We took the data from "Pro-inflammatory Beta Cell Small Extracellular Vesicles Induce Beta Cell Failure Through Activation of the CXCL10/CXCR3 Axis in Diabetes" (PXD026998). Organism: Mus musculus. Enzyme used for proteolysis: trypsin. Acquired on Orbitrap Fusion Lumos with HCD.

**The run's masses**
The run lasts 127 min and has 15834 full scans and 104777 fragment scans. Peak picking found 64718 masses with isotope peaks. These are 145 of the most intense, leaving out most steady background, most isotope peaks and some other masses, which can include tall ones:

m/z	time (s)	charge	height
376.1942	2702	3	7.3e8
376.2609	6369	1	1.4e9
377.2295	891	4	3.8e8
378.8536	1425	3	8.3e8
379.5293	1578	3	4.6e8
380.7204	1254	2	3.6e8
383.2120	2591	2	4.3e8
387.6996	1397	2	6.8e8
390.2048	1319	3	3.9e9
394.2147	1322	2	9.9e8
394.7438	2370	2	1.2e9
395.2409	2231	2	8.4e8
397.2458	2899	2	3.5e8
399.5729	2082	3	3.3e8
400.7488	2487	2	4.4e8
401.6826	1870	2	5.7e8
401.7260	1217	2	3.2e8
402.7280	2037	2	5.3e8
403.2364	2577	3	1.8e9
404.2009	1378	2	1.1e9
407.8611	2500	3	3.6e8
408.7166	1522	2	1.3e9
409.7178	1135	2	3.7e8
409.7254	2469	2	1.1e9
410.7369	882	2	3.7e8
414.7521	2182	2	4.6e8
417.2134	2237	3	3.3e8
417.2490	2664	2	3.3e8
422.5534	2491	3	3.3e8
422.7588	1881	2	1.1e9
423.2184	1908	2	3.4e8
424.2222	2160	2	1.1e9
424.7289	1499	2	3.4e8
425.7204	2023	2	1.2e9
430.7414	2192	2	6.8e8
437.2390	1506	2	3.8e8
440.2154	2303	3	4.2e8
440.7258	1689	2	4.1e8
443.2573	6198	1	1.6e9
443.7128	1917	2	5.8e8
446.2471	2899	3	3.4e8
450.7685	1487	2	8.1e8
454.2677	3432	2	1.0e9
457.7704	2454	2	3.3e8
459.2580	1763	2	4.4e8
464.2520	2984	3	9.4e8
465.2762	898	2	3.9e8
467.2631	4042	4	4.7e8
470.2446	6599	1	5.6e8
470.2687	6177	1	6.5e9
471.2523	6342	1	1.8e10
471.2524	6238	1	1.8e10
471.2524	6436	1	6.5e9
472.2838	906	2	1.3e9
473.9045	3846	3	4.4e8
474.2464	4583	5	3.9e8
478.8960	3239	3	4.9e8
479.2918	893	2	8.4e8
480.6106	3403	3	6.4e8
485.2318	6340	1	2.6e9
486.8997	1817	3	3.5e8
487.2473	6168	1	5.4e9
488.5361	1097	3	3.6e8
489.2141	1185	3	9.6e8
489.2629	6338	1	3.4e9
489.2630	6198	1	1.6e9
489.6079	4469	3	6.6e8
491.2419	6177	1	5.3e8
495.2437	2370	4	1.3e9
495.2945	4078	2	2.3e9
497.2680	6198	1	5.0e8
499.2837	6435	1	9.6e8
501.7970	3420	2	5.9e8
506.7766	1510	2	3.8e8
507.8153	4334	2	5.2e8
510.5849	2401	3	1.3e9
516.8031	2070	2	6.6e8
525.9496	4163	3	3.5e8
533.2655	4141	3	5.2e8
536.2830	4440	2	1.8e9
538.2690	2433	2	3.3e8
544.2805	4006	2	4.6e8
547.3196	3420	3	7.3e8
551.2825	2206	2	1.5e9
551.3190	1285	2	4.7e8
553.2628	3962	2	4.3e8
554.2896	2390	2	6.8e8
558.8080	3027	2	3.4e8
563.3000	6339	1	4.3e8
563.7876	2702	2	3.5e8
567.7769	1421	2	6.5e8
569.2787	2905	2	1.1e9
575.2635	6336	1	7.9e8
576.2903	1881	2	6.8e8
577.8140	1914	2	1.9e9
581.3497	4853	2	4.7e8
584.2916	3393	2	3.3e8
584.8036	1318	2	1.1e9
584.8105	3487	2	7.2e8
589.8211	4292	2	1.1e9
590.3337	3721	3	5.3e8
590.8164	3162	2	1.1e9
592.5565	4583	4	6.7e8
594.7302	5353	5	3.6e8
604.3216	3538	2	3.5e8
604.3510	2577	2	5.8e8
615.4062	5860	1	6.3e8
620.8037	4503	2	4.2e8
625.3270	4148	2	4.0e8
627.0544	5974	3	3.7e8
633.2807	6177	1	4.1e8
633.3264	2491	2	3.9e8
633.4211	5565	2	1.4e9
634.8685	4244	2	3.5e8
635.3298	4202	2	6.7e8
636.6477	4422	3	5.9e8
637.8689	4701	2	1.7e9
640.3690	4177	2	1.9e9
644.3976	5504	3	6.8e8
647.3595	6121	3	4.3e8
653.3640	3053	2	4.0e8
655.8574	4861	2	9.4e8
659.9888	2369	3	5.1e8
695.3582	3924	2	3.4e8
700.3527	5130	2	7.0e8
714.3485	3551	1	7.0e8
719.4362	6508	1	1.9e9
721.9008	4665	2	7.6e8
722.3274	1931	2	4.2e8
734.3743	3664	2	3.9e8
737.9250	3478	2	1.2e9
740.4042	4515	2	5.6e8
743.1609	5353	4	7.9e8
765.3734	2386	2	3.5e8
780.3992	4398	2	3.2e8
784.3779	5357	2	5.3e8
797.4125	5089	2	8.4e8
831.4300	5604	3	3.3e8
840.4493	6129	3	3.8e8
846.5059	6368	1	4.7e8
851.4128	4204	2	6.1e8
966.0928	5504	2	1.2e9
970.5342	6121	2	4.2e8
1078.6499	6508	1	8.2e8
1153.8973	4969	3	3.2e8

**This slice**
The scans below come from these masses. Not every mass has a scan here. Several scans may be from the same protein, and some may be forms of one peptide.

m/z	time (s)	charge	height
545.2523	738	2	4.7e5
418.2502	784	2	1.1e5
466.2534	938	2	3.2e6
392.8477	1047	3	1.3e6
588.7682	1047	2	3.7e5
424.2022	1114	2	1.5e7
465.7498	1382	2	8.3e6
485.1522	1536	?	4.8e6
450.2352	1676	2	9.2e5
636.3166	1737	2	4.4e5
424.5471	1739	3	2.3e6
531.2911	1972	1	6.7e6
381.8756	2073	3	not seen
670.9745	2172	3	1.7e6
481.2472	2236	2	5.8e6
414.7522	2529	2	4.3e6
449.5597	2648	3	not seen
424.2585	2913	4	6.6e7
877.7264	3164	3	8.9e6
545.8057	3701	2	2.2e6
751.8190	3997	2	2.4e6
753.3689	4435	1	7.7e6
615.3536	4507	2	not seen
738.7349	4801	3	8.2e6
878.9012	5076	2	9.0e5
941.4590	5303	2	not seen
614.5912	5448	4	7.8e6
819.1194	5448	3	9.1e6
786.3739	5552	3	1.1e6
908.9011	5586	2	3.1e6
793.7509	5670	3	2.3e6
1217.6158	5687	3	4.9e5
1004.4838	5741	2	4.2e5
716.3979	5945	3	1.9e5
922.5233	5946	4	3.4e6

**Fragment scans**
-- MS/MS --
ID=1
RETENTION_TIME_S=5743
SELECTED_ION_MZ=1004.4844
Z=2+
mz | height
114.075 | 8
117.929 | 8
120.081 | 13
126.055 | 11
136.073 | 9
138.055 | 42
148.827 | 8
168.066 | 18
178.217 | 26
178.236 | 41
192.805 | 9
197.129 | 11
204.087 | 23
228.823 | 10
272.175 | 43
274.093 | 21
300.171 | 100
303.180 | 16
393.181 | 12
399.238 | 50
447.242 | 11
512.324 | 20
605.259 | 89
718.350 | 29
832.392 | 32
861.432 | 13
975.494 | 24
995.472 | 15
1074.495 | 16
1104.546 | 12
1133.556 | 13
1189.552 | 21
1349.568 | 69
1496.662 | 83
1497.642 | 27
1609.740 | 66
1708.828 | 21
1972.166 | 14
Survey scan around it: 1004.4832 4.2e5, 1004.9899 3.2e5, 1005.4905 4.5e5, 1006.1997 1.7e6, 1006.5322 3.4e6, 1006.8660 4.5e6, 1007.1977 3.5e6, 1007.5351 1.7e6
What it could be:
* WLVLFC[Carbamidomethyl]DEINLPDMDK	99%
From: Cytoplasmic dynein 1 heavy chain 1 (Dync1h1, Q9JHU4)
Fragment matches: 120.081 is F immonium; 272.175 is a2; 300.171 is b2; 393.181 is y3; 399.238 is b3; 512.324 is b4; 605.259 is y5; 718.350 is y6; 832.392 is y7; 995.472 is p-18^2+; 1074.495 is y9; 1189.552 is y10; 1349.568 is y11; 1496.662 is y12; 1609.740 is y13

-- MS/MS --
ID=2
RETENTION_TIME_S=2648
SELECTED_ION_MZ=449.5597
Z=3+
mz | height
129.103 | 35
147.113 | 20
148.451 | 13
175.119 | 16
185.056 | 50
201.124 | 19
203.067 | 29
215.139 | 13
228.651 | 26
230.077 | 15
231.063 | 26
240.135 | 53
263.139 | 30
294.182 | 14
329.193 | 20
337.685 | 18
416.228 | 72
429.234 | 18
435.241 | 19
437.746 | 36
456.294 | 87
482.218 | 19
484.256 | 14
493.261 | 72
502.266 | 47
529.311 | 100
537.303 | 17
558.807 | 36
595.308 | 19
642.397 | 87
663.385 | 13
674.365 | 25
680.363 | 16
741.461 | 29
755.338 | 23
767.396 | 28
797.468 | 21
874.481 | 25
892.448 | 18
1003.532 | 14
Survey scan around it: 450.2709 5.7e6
What it could be:
* DDIESLHDKFK	99%
From: Cytoplasmic dynein 1 heavy chain 1 (Dync1h1, Q9JHU4)
Fragment matches: 129.103 is y1-18; 147.113 is y1; 203.067 is a2; 231.063 is b2; 294.182 is y2; 337.685 is y5^2+; 429.234 is y7-17^2+; 437.746 is y7^2+; 493.261 is y8-18^2+; 502.266 is y8^2+; 537.303 is y4; 558.807 is y9^2+; 674.365 is y5; 874.481 is y7; 1003.532 is y8
Likely also present: GTVLLSGPR, charge 2, m/z 450.27; its peaks: 175.119 is y1; 329.193 is y3; 416.228 is y4; 529.311 is y5; 642.397 is y6; 741.461 is y7

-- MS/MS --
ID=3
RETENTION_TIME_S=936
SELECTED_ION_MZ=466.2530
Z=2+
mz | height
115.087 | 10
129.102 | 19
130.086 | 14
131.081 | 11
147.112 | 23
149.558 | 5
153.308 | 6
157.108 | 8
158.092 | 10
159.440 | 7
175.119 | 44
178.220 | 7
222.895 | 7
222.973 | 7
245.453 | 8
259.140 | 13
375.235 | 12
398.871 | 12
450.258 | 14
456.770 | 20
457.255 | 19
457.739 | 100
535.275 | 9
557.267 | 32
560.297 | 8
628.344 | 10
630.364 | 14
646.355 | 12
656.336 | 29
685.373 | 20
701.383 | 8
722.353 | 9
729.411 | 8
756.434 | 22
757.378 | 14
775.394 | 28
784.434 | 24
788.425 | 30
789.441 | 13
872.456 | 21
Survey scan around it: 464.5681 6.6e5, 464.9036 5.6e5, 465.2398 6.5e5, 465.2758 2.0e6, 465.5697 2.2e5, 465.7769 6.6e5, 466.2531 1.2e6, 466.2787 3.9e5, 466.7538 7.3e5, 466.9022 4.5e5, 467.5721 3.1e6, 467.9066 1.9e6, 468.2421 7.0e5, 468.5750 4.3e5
What it could be:
* REAAEVTR	98%
From: Cytoplasmic dynein 1 heavy chain 1 (Dync1h1, Q9JHU4)
Fragment matches: 157.108 is y1-18; 158.092 is y1-17; 175.119 is y1; 259.140 is y2-17; 375.235 is y3; 457.739 is p-17^2+; 557.267 is b5; 628.344 is y6-18; 646.355 is y6; 656.336 is b6; 757.378 is b7; 775.394 is y7

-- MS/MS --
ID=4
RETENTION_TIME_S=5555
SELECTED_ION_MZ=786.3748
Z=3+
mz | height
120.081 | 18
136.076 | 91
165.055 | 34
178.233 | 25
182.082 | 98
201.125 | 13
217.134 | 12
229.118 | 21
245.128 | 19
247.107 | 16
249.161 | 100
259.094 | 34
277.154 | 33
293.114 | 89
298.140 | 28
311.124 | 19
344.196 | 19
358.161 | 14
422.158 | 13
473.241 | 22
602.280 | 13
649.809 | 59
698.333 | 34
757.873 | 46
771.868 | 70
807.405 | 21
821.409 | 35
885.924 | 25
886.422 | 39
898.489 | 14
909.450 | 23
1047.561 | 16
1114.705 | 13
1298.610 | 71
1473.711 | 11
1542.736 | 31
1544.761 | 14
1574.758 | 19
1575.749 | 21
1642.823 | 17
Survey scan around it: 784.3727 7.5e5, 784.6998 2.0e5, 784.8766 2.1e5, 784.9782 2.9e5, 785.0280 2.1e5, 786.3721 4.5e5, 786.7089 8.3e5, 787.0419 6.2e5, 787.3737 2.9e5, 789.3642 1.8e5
What it could be:
* YLPAEFLVDHPEYPFVEEY	60%
* something unlisted	40%
From: Aldo-keto reductase family 1 member C13 (Akr1c13, Q8VC28), if the peptide is right
Fragment matches: 120.081 is F immonium; 136.076 is Y immonium; 182.082 is y1; 249.161 is a2; 277.154 is b2; 293.114 is y2-18; 298.140 is internal PAE; 311.124 is y2; 344.196 is internal PFV; 358.161 is internal VEE; 422.158 is y3-18; 473.241 is internal PFVE; 602.280 is internal PFVEE; 1574.758 is b13; 1575.749 is b13 isotope

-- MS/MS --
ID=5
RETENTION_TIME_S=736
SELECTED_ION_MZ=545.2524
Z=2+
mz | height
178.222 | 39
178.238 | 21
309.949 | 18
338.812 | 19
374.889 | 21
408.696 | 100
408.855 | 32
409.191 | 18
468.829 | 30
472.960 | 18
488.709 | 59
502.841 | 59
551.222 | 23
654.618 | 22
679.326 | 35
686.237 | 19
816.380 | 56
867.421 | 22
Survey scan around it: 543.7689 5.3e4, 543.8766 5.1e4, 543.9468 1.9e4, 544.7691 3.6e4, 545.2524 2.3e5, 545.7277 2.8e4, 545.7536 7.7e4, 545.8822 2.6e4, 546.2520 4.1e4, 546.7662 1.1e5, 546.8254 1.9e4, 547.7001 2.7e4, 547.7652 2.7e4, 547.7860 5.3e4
What it could be:
* LC[Carbamidomethyl]HKDTC[Carbamidomethyl]R	99%
Fragment matches: 408.696 is y6^2+; 488.709 is y7^2+; 551.222 is y4; 679.326 is y5; 816.380 is y6

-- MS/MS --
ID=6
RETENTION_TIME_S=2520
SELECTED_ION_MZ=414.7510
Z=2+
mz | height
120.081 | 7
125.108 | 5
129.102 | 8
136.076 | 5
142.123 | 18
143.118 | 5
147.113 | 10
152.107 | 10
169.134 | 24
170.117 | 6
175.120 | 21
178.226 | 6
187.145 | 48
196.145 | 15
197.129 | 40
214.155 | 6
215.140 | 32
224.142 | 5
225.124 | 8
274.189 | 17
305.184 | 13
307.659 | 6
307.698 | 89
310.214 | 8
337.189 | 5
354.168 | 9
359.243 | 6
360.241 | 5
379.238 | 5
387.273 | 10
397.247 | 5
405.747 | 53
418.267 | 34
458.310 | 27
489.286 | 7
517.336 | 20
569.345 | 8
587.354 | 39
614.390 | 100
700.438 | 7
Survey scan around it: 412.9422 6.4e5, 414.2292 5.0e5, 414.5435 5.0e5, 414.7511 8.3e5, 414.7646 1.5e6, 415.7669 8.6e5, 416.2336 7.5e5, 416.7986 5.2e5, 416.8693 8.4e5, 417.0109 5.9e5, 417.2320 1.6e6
What it could be:
* QLEAIVR	98%
From: DNA replication licensing factor MCM5 (Mcm5, P49718)
Fragment matches: 175.120 is y1; 214.155 is a2; 224.142 is b2-18; 225.124 is b2-17; 274.189 is y2; 354.168 is b3-17; 387.273 is y3; 405.747 is p-18^2+; 458.310 is y4; 569.345 is y5-18; 587.354 is y5; 700.438 is y6
Likely also present: LTPVLSAK, charge 2, m/z 414.76; its peaks: 147.113 is y1; 215.140 is b2; 305.184 is y3; 418.267 is y4; 517.336 is y5; 614.390 is y6

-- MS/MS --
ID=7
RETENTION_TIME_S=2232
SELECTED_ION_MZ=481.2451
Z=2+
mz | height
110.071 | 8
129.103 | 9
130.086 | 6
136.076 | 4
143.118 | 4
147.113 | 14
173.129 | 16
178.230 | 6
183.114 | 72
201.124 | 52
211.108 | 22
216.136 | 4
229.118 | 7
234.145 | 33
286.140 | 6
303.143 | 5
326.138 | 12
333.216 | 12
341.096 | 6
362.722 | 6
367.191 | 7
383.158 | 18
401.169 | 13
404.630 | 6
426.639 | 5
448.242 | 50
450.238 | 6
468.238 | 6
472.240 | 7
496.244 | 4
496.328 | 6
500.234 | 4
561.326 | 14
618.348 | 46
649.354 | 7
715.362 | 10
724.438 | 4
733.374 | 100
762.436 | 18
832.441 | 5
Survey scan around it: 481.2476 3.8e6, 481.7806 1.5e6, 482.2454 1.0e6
What it could be:
* EVDGLDVSK	99%
From: Cytoplasmic dynein 1 heavy chain 1 (Dync1h1, Q9JHU4)
Fragment matches: 129.103 is y1-18; 130.086 is y1-17; 147.113 is y1; 201.124 is a2; 211.108 is b2-18; 216.136 is y2-18; 229.118 is b2; 234.145 is y2; 286.140 is internal DGL; 326.138 is b3-18; 333.216 is y3; 367.191 is y7^2+; 383.158 is b4-18; 401.169 is b4; 448.242 is y4; 472.240 is p-18^2+; 496.244 is b5-18; 561.326 is y5; 618.348 is y6; 715.362 is y7-18; 733.374 is y7; 832.441 is y8

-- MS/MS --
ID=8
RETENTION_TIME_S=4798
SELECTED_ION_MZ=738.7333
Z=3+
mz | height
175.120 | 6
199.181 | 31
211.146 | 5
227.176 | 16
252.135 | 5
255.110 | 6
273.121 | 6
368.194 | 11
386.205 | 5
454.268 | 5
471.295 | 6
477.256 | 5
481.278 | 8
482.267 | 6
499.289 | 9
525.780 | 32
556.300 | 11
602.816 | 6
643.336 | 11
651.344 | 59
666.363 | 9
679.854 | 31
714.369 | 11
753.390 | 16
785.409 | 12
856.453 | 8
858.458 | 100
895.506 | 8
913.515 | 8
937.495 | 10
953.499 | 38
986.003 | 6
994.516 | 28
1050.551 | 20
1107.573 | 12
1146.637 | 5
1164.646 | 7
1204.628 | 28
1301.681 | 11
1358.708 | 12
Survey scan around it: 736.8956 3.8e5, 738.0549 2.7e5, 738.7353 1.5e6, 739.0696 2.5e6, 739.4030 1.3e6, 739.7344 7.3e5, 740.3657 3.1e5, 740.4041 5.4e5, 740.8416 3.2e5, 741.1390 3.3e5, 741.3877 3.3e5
What it could be:
* LLNGTPLFGPPGPPAAASPFHR	99%
Fragment matches: 175.120 is y1; 199.181 is a2; 211.146 is internal PL; 227.176 is b2; 252.135 is internal GPP; 255.110 is internal NGT-18; 273.121 is internal NGT; 386.205 is internal LNGT; 471.295 is a5; 477.256 is y9^2+; 481.278 is b5-18; 482.267 is b5-17; 499.289 is b5; 525.780 is y10^2+; 556.300 is y4; 602.816 is y12^2+; 643.336 is y5; 651.344 is y13^2+; 679.854 is y14^2+; 714.369 is y6; 753.390 is y15^2+; 785.409 is y7; 856.453 is y8; 858.458 is y17^2+; 895.506 is b9-18; 913.515 is b9; 937.495 is y19^2+; 953.499 is y9; 986.003 is y20-17^2+; 994.516 is y20^2+; 1050.551 is y10; 1107.573 is y11; 1146.637 is b12-18; 1164.646 is b12; 1204.628 is y12; 1301.681 is y13; 1358.708 is y14

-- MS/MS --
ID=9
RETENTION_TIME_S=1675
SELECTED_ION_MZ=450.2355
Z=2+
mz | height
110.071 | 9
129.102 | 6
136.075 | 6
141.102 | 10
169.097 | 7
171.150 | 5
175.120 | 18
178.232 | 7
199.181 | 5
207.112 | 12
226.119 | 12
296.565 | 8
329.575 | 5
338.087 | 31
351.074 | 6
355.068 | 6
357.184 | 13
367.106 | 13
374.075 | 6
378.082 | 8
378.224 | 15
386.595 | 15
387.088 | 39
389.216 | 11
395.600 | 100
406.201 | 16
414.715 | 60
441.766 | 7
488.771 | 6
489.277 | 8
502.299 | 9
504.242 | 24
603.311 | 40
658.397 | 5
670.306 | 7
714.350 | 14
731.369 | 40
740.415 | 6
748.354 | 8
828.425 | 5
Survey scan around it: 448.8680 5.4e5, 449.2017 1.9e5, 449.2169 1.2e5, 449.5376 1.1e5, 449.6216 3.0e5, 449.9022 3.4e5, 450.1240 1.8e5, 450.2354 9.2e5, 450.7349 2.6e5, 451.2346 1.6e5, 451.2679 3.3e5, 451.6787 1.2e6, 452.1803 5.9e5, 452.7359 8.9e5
What it could be:
* APQVDVDR	99%
From: Glycine--tRNA ligase (Gars1, Q9CZD3)
Fragment matches: 141.102 is a2; 169.097 is b2; 175.120 is y1; 226.119 is internal PQ; 357.184 is y6-18^2+; 389.216 is y3; 406.201 is y7-17^2+; 414.715 is y7^2+; 504.242 is y4; 603.311 is y5; 714.350 is y6-17; 731.369 is y6; 828.425 is y7

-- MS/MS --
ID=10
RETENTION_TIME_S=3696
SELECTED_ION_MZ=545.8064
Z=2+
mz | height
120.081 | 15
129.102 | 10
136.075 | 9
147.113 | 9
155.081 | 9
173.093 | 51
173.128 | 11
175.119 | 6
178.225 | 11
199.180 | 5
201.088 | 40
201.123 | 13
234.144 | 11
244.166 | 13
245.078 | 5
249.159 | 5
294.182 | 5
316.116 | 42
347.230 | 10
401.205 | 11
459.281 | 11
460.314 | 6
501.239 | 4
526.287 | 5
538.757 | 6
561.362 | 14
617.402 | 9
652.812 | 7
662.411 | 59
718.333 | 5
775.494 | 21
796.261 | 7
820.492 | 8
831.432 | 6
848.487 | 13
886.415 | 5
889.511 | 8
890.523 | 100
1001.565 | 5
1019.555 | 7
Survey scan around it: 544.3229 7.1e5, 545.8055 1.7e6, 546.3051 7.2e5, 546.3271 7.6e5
What it could be:
* AEDITTILSK	99%
Fragment matches: 129.102 is y1-18; 147.113 is y1; 173.093 is a2; 173.128 is internal LS-28; 201.088 is b2; 201.123 is internal LS; 234.144 is y2; 245.078 is internal ED; 316.116 is b3; 347.230 is y3; 460.314 is y4; 561.362 is y5; 662.411 is y6; 775.494 is y7; 890.523 is y8; 1019.555 is y9

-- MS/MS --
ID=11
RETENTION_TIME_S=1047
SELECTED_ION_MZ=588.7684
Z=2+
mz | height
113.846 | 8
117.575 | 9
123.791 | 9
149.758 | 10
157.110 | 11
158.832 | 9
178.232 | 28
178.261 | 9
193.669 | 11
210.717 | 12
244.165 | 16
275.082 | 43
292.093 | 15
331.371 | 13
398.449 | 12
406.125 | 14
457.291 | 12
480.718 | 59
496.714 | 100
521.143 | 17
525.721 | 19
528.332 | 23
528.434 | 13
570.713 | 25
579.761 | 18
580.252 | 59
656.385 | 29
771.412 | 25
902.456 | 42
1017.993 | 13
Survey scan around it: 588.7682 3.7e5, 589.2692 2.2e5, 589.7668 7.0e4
What it could be:
* C[Carbamidomethyl]NMDQAGRPK	99%
From: DNA replication licensing factor MCM5 (Mcm5, P49718)
Fragment matches: 244.165 is y2; 275.082 is b2; 406.125 is b3; 457.291 is y4; 521.143 is b4; 528.332 is y5; 579.761 is p-18^2+; 580.252 is p-17^2+; 656.385 is y6; 771.412 is y7; 902.456 is y8

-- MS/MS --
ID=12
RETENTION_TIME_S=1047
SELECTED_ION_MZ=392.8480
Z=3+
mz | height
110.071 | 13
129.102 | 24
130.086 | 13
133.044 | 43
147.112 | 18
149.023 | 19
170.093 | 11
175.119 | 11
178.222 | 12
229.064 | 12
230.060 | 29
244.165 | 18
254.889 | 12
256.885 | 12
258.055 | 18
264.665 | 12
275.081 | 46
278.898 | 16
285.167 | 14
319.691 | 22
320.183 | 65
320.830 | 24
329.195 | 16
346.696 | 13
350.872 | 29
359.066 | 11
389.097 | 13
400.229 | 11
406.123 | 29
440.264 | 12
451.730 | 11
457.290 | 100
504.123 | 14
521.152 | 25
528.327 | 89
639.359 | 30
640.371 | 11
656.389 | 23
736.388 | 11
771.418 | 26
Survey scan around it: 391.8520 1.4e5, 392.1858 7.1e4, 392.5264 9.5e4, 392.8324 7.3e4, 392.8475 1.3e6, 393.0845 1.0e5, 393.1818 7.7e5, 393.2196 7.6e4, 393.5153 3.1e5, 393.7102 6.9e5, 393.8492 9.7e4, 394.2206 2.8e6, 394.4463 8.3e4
Same neutral mass as scan 11, in a different charge state and at about the same time. Shared peaks include scan 11's b2, b3, b4, y2, y4, y5, y6 and y7.
What it could be:
* C[Carbamidomethyl]NMDQAGRPK	99%
From: DNA replication licensing factor MCM5 (Mcm5, P49718)
Fragment matches: 129.102 is y1-18; 130.086 is y1-17; 133.044 is a1; 147.112 is y1; 244.165 is y2; 258.055 is b2-17; 264.665 is y5^2+; 275.081 is b2; 285.167 is internal AGR; 320.183 is y6-17^2+; 389.097 is b3-17; 406.123 is b3; 440.264 is y4-17; 451.730 is y8^2+; 457.290 is y4; 504.123 is b4-17; 521.152 is b4; 528.327 is y5; 639.359 is y6-17; 656.389 is y6; 771.418 is y7

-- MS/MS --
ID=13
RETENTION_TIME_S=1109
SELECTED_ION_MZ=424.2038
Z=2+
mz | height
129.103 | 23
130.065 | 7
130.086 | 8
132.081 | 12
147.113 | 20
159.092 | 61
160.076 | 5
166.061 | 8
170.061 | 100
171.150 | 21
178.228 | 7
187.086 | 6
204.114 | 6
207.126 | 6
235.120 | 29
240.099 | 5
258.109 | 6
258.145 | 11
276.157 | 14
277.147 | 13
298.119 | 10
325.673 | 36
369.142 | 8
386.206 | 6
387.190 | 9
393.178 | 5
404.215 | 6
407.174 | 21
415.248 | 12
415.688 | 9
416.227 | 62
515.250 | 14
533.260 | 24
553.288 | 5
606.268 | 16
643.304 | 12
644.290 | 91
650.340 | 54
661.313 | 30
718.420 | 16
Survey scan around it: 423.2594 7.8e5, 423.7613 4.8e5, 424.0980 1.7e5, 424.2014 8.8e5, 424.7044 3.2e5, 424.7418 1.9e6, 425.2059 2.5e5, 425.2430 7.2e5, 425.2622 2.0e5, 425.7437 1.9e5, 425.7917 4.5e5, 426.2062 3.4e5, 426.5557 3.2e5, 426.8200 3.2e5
What it could be:
* WQEGAEK	99%
From: Inactive rhomboid protein 2 (Rhbdf2, Q80WQ6)
Fragment matches: 129.103 is y1-18; 130.086 is y1-17; 147.113 is y1; 159.092 is W immonium; 240.099 is internal EGA-18; 258.109 is internal EGA; 258.145 is y2-18; 276.157 is y2; 298.119 is b2-17; 386.206 is y4-18; 387.190 is y4-17; 404.215 is y4; 415.688 is p-17^2+; 515.250 is y5-18; 533.260 is y5; 643.304 is y6-18; 644.290 is y6-17; 661.313 is y6

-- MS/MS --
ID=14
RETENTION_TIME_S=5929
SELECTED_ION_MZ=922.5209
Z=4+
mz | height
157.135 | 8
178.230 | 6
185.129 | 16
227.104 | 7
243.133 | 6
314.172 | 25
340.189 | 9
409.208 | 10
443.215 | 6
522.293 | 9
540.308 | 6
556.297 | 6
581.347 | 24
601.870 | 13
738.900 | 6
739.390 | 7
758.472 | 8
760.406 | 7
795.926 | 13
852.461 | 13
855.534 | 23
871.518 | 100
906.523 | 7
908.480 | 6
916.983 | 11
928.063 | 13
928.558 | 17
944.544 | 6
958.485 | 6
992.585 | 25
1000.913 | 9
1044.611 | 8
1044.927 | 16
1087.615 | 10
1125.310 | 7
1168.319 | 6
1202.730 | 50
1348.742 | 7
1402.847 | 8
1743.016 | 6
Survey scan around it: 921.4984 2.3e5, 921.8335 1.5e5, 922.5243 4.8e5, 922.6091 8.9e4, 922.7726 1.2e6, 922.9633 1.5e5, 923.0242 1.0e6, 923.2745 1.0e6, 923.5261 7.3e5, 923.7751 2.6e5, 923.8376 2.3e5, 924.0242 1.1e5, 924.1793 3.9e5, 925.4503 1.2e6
What it could be:
* IAELEMGLLHLQQNIEIPEISLPIHPIITNVAK	99%
From: Cytoplasmic dynein 1 heavy chain 1 (Dync1h1, Q9JHU4)
Fragment matches: 157.135 is a2; 185.129 is b2; 227.104 is internal PE; 243.133 is internal EL; 314.172 is b3; 340.189 is internal EIP; 443.215 is internal AELE; 540.308 is internal PEISL; 556.297 is b5; 581.347 is y16^3+; 601.870 is y11^2+; 738.900 is b13^2+; 758.472 is y7; 795.926 is b14^2+; 852.461 is b15^2+; 855.534 is y8; 871.518 is y16^2+; 906.523 is y24^3+; 908.480 is b16-17^2+; 916.983 is b16^2+; 928.063 is y17^2+; 928.558 is y17^2+ isotope; 992.585 is y9; 1000.913 is y27^3+; 1044.611 is y28^3+; 1087.615 is y29^3+; 1125.310 is y30^3+; 1168.319 is y31^3+; 1202.730 is y11; 1348.742 is b12; 1402.847 is y13

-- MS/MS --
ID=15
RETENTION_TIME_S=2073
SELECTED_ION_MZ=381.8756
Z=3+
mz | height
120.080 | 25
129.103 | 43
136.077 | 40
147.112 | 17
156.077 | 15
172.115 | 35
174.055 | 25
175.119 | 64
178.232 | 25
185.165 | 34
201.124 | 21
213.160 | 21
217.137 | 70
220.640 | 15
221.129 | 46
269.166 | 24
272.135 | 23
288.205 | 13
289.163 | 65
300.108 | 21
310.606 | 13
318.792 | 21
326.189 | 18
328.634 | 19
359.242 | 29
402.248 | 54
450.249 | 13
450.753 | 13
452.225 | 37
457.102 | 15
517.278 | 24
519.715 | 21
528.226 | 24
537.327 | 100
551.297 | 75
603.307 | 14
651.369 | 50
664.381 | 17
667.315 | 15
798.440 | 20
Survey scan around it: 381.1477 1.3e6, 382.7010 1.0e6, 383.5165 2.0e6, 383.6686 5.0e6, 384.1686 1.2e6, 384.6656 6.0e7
What it could be:
* MLTFNPHKR	99%
From: Mitogen-activated protein kinase 1 (Mapk1, P63085) (or a close relative)
Fragment matches: 120.080 is F immonium; 175.119 is y1; 217.137 is a2; 220.640 is y3^2+; 269.166 is y4^2+; 326.189 is y5^2+; 450.249 is y7^2+; 450.753 is y7^2+ isotope; 537.327 is y4; 651.369 is y5; 798.440 is y6

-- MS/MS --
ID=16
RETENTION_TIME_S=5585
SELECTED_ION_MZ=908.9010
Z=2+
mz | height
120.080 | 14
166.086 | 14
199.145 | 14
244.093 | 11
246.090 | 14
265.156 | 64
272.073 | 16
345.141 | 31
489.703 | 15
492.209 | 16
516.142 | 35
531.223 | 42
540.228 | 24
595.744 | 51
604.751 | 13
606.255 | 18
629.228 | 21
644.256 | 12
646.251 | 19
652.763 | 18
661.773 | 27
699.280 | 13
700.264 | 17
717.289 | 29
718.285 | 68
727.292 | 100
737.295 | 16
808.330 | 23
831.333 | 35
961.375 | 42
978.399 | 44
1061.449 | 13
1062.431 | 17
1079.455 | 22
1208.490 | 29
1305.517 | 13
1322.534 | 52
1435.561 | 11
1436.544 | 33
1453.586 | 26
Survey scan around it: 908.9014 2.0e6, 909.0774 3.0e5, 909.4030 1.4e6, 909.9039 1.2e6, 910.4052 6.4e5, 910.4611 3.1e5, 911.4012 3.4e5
What it could be:
* QC[Carbamidomethyl]EDLANFTENMVVF	99%
Fragment matches: 120.080 is F immonium; 166.086 is y1; 199.145 is internal VV; 244.093 is internal EN; 246.090 is internal NM; 265.156 is y2; 272.073 is b2-17; 345.141 is internal TEN; 492.209 is internal NFTE; 516.142 is b4-17; 629.228 is b5-17; 646.251 is b5; 699.280 is b6-18; 700.264 is b6-17; 717.289 is b6; 831.333 is b7; 961.375 is b8-17; 978.399 is b8; 1062.431 is b9-17; 1079.455 is b9; 1208.490 is b10; 1305.517 is b11-17; 1322.534 is b11; 1435.561 is b12-18; 1436.544 is b12-17; 1453.586 is b12

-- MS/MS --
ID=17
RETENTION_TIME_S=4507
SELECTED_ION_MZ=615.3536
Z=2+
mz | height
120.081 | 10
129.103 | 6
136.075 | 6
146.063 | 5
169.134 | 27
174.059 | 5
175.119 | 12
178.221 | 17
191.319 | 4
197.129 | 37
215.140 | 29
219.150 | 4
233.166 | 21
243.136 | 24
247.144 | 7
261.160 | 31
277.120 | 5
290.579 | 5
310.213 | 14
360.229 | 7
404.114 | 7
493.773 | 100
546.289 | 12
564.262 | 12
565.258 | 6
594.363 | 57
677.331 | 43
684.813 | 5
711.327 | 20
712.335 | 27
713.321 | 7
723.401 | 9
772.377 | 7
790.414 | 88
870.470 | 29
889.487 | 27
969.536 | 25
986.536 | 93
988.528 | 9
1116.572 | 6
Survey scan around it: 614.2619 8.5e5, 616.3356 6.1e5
What it could be:
* IFVFEPPPGVK	80%
* something unlisted	20%
From: Cytoplasmic dynein 1 heavy chain 1 (Dync1h1, Q9JHU4), if the peptide is right
Fragment matches: 120.081 is F immonium; 129.103 is y1-18; 233.166 is a2; 261.160 is b2; 360.229 is b3; 594.363 is y6; 723.401 is y7; 870.470 is y8; 969.536 is y9

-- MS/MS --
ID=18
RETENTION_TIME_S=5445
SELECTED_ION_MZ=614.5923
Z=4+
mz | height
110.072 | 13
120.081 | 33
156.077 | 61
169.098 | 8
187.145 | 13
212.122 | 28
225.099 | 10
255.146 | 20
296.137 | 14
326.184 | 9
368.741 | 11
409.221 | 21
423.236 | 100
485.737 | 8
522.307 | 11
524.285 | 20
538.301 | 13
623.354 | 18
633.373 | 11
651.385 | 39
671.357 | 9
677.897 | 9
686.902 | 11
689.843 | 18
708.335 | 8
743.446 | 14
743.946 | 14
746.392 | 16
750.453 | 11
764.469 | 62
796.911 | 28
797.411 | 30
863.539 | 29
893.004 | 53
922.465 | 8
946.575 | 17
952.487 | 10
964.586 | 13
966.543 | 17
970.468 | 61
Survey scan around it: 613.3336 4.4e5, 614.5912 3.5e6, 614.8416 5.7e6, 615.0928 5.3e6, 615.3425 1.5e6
What it could be:
* LLSHSLLVTLASHLPSDFTPAVH	99%
Fragment matches: 110.072 is H immonium; 120.081 is F immonium; 156.077 is y1; 169.098 is internal PA; 212.122 is y4^2+; 225.099 is internal SH; 255.146 is y2; 296.137 is internal ASH; 326.184 is y3; 409.221 is internal LASH; 423.236 is y4; 485.737 is y9^2+; 524.285 is y5; 538.301 is b5; 633.373 is b6-18; 651.385 is b6; 671.357 is y6; 677.897 is b13-18^2+; 686.902 is b13^2+; 689.843 is y13^2+; 743.446 is b14^2+; 743.946 is b14^2+ isotope; 746.392 is y14^2+; 764.469 is b7; 796.911 is y15^2+; 797.411 is y15^2+ isotope; 863.539 is b8; 893.004 is b17^2+; 946.575 is b9-18; 964.586 is b9; 966.543 is b18^2+; 970.468 is y9

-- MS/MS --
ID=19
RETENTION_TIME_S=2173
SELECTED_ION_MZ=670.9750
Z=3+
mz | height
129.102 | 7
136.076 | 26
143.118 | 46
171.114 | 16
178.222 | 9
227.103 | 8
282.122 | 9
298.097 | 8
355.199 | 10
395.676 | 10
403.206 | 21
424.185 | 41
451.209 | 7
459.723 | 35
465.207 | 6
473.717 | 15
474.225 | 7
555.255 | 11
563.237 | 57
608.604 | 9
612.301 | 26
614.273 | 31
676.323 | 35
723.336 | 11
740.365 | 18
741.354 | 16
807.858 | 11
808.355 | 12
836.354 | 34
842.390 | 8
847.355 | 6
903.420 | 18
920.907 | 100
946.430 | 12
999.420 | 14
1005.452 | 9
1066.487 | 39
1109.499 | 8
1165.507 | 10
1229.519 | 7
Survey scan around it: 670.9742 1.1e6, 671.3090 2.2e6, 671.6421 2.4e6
What it could be:
* AVPEKEQETYC[Carbamidomethyl]IC[Carbamidomethyl]GNGR	99%
Fragment matches: 136.076 is Y immonium; 143.118 is a2; 171.114 is b2; 227.103 is internal PE; 282.122 is y5^2+; 355.199 is internal PEK; 403.206 is y4; 563.237 is y5; 612.301 is internal PEKEQ; 614.273 is y15^3+; 676.323 is y6; 807.858 is y13^2+; 808.355 is y13^2+ isotope; 836.354 is y7; 920.907 is y15^2+; 999.420 is y8; 1229.519 is y10

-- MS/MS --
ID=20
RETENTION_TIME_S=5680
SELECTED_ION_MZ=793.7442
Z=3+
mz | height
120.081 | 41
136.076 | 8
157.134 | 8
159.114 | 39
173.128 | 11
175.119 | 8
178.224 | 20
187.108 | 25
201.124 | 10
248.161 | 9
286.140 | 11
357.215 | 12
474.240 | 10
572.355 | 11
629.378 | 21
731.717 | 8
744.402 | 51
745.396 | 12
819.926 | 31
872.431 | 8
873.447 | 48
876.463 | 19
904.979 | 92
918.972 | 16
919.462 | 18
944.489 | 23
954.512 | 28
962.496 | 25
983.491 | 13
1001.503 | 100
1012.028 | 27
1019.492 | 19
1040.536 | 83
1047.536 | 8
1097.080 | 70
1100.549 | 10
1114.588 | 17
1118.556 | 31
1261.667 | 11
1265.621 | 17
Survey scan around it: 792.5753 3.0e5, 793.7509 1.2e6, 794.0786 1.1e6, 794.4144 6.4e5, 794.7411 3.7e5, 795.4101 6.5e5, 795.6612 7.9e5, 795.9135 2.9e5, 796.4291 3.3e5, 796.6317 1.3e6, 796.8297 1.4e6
What it could be:
* SLLC[Carbamidomethyl]PSVDFVFLGAEDGGQVLR	99%
Fragment matches: 120.081 is F immonium; 159.114 is internal SV-28; 173.128 is a2; 175.119 is y1; 187.108 is internal SV; 201.124 is b2; 474.240 is b4; 572.355 is y5; 629.378 is y6; 744.402 is y7; 745.396 is y14-18^2+; 872.431 is b8; 873.447 is y8; 904.979 is y17^2+; 944.489 is y9; 983.491 is y10-18; 1001.503 is y10; 1019.492 is b9; 1100.549 is b10-18; 1114.588 is y11; 1118.556 is b10; 1261.667 is y12; 1265.621 is b11

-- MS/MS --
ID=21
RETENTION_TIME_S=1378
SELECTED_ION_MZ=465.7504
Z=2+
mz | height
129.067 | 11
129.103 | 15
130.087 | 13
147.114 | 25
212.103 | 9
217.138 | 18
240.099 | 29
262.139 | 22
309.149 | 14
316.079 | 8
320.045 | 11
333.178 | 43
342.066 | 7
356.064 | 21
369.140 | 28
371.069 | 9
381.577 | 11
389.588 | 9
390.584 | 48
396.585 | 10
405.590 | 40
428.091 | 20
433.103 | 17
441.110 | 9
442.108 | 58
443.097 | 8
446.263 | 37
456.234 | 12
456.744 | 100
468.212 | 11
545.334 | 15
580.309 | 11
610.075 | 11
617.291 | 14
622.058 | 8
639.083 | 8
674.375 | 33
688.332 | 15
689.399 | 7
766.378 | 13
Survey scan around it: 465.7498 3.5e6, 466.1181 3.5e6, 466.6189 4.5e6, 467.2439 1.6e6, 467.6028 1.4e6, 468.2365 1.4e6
What it could be:
* QQEVIADK	99%
From: Cytoplasmic dynein 1 heavy chain 1 (Dync1h1, Q9JHU4)
Fragment matches: 129.103 is y1-18; 130.087 is y1-17; 147.114 is y1; 240.099 is b2-17; 262.139 is y2; 333.178 is y3; 369.140 is b3-17; 446.263 is y4; 456.744 is p-18^2+; 468.212 is b4-17; 545.334 is y5; 580.309 is b5-18; 674.375 is y6; 766.378 is b7-18

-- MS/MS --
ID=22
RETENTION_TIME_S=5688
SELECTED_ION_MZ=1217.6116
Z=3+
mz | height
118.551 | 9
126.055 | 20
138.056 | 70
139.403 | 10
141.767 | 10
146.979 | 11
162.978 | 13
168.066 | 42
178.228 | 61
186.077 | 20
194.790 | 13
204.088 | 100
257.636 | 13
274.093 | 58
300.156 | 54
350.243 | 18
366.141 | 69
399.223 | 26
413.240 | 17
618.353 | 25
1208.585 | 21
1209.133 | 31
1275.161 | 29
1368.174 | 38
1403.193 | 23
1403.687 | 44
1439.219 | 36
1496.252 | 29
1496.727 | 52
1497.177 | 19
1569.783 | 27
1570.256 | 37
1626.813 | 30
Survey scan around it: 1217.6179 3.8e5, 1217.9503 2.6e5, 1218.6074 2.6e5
What it could be:
* VAEVLFDAADANAIEEVN[Deamidated]LAYENVKEVDGLDVSK	20%
* VAEVLFDAADANAIEEVNLAYEN[Deamidated]VKEVDGLDVSK	20%
* VAEVLFDAADAN[Deamidated]AIEEVNLAYENVKEVDGLDVSK	15%
* something unlisted	45%
Same sequence; the site is what is uncertain.
From: Cytoplasmic dynein 1 heavy chain 1 (Dync1h1, Q9JHU4), if the peptide is right
Fragment matches under the best match: 300.156 is b3; 399.223 is b4; 413.240 is internal AEVL; 618.353 is y6; 1209.133 is y22-18^2+; 1275.161 is y23^2+; 1368.174 is y25^2+; 1403.687 is y26^2+; 1439.219 is y27^2+; 1496.727 is y28^2+; 1570.256 is y29^2+; 1626.813 is y30^2+

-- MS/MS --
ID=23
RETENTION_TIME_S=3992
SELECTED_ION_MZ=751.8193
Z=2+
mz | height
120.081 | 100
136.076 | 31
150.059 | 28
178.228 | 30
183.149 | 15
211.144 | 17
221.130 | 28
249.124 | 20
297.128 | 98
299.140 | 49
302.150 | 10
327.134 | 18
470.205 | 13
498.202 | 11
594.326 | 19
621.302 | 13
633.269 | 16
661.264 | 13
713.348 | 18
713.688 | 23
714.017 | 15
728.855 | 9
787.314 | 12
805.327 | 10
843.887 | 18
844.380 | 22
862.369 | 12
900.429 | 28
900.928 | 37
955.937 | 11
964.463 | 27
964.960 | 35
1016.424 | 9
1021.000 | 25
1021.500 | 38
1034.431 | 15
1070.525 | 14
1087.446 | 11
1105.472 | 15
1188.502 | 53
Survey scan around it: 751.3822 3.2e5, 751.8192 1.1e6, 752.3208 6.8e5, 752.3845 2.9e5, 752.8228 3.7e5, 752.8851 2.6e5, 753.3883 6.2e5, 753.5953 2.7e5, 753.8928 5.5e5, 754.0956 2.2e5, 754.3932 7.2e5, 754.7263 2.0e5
What it could be:
* YYGGGYGSTQATFM	99%
Fragment matches: 120.081 is F immonium; 136.076 is Y immonium; 150.059 is y1; 221.130 is internal TF-28; 249.124 is internal TF; 297.128 is y2; 299.140 is a2; 327.134 is b2; 470.205 is a5; 498.202 is b5; 633.269 is a6; 661.264 is b6; 787.314 is b8-18; 805.327 is b8; 1016.424 is b10-18; 1034.431 is b10; 1087.446 is b11-18; 1105.472 is b11; 1188.502 is b12-18

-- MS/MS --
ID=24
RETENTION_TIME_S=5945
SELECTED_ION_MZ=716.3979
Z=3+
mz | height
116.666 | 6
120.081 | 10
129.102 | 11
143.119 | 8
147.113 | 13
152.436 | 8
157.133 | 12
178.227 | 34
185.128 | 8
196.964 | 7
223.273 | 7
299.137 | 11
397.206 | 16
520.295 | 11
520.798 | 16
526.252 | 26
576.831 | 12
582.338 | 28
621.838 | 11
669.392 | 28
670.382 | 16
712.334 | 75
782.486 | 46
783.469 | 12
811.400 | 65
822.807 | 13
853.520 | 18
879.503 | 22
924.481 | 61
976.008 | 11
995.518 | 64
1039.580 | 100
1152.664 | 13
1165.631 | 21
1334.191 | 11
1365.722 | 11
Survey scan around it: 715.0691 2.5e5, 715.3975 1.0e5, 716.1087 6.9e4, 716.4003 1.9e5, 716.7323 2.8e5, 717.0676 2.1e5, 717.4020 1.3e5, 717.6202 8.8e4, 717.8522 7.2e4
What it could be:
* KEVQALIAEGIALVWESYK	99%
From: Cytoplasmic dynein 1 heavy chain 1 (Dync1h1, Q9JHU4)
Fragment matches: 129.102 is y1-18; 147.113 is y1; 157.133 is internal AL-28; 185.128 is internal AL; 397.206 is y3; 520.295 is b10^2+; 526.252 is y4; 576.831 is b11^2+; 669.392 is b6; 712.334 is y5; 782.486 is b7; 811.400 is y6; 853.520 is b8; 924.481 is y7; 995.518 is y8; 1039.580 is b10; 1152.664 is b11; 1165.631 is y10; 1365.722 is y12

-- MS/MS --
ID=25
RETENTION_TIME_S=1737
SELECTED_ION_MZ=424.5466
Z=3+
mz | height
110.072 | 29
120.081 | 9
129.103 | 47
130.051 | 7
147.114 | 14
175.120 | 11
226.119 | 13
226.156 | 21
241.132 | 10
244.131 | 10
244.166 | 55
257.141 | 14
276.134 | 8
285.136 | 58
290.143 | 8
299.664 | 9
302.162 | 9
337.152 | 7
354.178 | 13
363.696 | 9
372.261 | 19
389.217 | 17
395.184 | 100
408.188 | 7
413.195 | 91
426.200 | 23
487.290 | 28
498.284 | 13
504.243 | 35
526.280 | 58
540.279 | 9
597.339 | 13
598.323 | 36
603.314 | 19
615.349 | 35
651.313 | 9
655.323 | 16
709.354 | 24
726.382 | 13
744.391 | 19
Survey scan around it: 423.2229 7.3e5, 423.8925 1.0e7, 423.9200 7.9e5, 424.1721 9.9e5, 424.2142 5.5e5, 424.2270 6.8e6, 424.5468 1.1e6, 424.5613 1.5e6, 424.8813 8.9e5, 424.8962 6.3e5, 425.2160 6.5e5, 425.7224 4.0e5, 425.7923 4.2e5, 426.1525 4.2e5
Against scan 9, this peptide measures about 372.16 Da heavier. Shared peaks include scan 9's y1, y3, y4 and y5.
What it could be:
* EDKAPQVDVDR	90%
From: Glycine--tRNA ligase (Gars1, Q9CZD3)
Fragment matches: 175.120 is y1; 290.143 is y2; 302.162 is y5^2+; 389.217 is y3; 426.200 is b4-18; 504.243 is y4; 603.314 is y5; 651.313 is b6-18
Likely also present: HFQLEQDKPK, charge 3, m/z 423.89; its peaks: 147.114 is y1; 244.166 is y2; 285.136 is b2; 372.261 is y3; 413.195 is b3; 487.290 is y4; 526.280 is b4; 615.349 is y5; 655.323 is b5; 744.391 is y6

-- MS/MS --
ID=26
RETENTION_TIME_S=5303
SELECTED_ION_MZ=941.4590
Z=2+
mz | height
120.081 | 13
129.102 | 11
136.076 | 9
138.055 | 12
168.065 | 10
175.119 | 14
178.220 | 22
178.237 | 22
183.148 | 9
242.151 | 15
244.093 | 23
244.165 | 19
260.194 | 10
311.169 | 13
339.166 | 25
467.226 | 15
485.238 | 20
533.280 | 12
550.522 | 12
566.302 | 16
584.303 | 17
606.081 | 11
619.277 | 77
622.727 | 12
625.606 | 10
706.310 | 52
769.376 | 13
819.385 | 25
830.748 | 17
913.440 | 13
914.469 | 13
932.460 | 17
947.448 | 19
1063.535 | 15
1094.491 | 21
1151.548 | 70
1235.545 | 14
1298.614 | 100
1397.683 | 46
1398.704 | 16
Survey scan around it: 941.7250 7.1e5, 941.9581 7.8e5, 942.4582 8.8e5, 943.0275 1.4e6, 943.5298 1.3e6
What it could be:
* ENLQVFGFQLSPEDMK	99%
From: Aldo-keto reductase family 1 member C13 (Akr1c13, Q8VC28)
Fragment matches: 120.081 is F immonium; 129.102 is y1-18; 242.151 is internal LQ; 244.093 is b2; 339.166 is b3-18; 467.226 is b4-18; 485.238 is b4; 566.302 is b5-18; 584.303 is b5; 619.277 is y5; 706.310 is y6; 819.385 is y7; 932.460 is p-18^2+; 947.448 is y8; 1063.535 is b9; 1151.548 is y10; 1298.614 is y11; 1397.683 is y12

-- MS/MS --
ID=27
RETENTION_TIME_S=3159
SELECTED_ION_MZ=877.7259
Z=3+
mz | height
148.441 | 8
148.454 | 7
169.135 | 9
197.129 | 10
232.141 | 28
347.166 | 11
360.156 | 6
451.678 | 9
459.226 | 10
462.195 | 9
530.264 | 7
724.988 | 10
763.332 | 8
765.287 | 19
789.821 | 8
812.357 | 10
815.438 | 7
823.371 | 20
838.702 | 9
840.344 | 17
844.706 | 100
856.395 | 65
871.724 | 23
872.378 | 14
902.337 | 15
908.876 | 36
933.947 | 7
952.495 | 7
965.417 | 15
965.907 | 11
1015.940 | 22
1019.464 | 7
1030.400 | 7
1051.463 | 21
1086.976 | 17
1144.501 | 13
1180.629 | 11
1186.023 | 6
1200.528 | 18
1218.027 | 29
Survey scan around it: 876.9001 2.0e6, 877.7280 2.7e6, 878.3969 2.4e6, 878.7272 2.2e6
What it could be:
* VPFDAATLHTSTAM[Oxidation]AAQHGMDDDGR	99%
Fragment matches: 169.135 is a2; 197.129 is b2; 232.141 is y2; 347.166 is y3; 360.156 is internal PFD; 451.678 is y8^2+; 459.226 is b4; 462.195 is y4; 530.264 is b5; 763.332 is y22^3+; 765.287 is y7; 789.821 is y15^2+; 812.357 is y23^3+; 815.438 is b8; 840.344 is y16^2+; 844.706 is y24^3+; 856.395 is p-64^3+; 871.724 is p-18^3+; 902.337 is y8; 908.876 is y17^2+; 933.947 is b18^2+; 952.495 is b9; 965.417 is y18^2+; 1015.940 is y19^2+; 1019.464 is b20-17^2+; 1030.400 is y9; 1051.463 is y20^2+; 1086.976 is y21^2+; 1144.501 is y22^2+; 1186.023 is y23-64^2+; 1200.528 is b23^2+; 1218.027 is y23^2+

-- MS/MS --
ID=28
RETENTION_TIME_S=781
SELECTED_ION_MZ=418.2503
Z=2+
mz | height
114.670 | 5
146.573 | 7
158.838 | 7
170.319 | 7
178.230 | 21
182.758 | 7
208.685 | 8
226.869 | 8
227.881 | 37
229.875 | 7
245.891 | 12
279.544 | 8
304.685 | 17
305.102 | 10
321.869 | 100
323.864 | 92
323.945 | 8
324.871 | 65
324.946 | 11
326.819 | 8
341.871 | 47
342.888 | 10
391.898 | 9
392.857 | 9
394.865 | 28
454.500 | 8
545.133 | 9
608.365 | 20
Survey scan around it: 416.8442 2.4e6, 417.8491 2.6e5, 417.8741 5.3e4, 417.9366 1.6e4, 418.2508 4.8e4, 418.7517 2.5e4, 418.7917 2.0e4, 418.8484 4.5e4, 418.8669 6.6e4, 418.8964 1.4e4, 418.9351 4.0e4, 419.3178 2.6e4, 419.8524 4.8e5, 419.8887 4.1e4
What it could be:
* INPAHRK	30%
* something unlisted	70%
From: Cytoplasmic dynein 1 heavy chain 1 (Dync1h1, Q9JHU4), if the peptide is right
Fragment matches: 304.685 is y5^2+; 608.365 is y5

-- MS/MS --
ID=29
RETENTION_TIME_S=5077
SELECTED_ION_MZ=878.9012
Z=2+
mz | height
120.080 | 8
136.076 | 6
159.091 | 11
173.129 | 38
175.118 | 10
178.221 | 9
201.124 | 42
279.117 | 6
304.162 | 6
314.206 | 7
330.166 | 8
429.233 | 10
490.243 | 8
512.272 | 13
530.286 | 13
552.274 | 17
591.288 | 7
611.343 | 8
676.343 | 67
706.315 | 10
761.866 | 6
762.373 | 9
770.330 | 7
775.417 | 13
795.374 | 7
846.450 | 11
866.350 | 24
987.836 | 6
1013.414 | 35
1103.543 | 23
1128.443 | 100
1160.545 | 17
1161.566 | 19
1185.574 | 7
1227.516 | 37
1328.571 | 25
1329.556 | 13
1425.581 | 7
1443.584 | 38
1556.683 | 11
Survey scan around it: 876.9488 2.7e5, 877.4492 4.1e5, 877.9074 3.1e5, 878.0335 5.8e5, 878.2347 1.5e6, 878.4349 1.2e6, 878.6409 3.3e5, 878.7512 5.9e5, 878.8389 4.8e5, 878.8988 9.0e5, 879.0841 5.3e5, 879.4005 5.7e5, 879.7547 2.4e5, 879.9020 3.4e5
What it could be:
* SLLDTVDFC[Carbamidomethyl]DTWER	99%
From: Aldo-keto reductase family 1 member C13 (Akr1c13, Q8VC28)
Fragment matches: 120.080 is F immonium; 159.091 is W immonium; 173.129 is a2; 175.118 is y1; 201.124 is b2; 304.162 is y2; 314.206 is b3; 330.166 is internal LDT; 429.233 is b4; 490.243 is y3; 512.272 is b5-18; 530.286 is b5; 591.288 is y4; 611.343 is b6-18; 706.315 is y5; 770.330 is y12-17^2+; 866.350 is y6; 1013.414 is y7; 1128.443 is y8; 1227.516 is y9; 1328.571 is y10; 1425.581 is y11-18; 1443.584 is y11; 1556.683 is y12

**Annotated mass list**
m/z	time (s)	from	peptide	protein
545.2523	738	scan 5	LC[Carbamidomethyl]HKDTC[Carbamidomethyl]R	-
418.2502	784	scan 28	INPAHRK (only a guess)	Dync1h1, if the peptide is right
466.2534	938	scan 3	REAAEVTR	Dync1h1
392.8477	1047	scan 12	C[Carbamidomethyl]NMDQAGRPK	Mcm5
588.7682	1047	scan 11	C[Carbamidomethyl]NMDQAGRPK	Mcm5
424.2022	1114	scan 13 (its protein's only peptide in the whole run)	WQEGAEK	Rhbdf2 (rests on one peptide)
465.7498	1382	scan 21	QQEVIADK	Dync1h1
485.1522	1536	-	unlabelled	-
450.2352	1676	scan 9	APQVDVDR	Gars1
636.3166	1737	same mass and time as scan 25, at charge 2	EDKAPQVDVDR	Gars1
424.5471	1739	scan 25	EDKAPQVDVDR	Gars1
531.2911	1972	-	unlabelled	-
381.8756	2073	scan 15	MLTFNPHKR	Mapk1 (or a close relative)
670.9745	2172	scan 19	AVPEKEQETYC[Carbamidomethyl]IC[Carbamidomethyl]GNGR	-
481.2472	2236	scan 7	EVDGLDVSK	Dync1h1
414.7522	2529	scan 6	QLEAIVR	Mcm5
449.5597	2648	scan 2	DDIESLHDKFK	Dync1h1
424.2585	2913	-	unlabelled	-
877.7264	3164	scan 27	VPFDAATLHTSTAM[Oxidation]AAQHGMDDDGR	-
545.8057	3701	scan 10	AEDITTILSK	-
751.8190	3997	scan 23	YYGGGYGSTQATFM	-
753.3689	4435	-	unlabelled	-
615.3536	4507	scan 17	IFVFEPPPGVK (uncertain)	Dync1h1, if the peptide is right
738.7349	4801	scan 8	LLNGTPLFGPPGPPAAASPFHR	-
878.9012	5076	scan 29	SLLDTVDFC[Carbamidomethyl]DTWER	Akr1c13
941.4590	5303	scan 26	ENLQVFGFQLSPEDMK	Akr1c13
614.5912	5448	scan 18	LLSHSLLVTLASHLPSDFTPAVH	-
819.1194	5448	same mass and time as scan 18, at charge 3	LLSHSLLVTLASHLPSDFTPAVH	-
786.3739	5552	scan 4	YLPAEFLVDHPEYPFVEEY (uncertain)	Akr1c13, if the peptide is right
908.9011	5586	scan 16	QC[Carbamidomethyl]EDLANFTENMVVF	-
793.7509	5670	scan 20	SLLC[Carbamidomethyl]PSVDFVFLGAEDGGQVLR	-
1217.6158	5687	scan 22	VAEVLFDAADANAIEEVN[Deamidated]LAYENVKEVDGLDVSK (only a guess)	Dync1h1, if the peptide is right
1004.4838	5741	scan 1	WLVLFC[Carbamidomethyl]DEINLPDMDK	Dync1h1
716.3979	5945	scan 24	KEVQALIAEGIALVWESYK	Dync1h1
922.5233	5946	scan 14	IAELEMGLLHLQQNIEIPEISLPIHPIITNVAK	Dync1h1

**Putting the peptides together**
- Scans 1, 2, 3, 7, 14, 21 and 24: 7 peptides of Cytoplasmic dynein 1 heavy chain 1 (Dync1h1, Q9JHU4). These scans cover residues 184-216, 530-538, 612-622, 808-826, 2656-2671, 3265-3272 and 3773-3780 of its 4644 residues. Scans 17, 22 and 28 may belong here too.
- Scans 6, 11 and 12: 2 peptides of DNA replication licensing factor MCM5 (Mcm5, P49718). These scans cover residues 197-206 and 612-618 of its 734 residues.
- Scans 9 and 25: 2 peptides of Glycine--tRNA ligase (Gars1, Q9CZD3). These scans cover residues 73-83 of its 729 residues.
- Scans 26 and 29: 2 peptides of Aldo-keto reductase family 1 member C13 (Akr1c13, Q8VC28). These scans cover residues 137-150 and 279-294 of its 323 residues. Scan 4 may belong here too.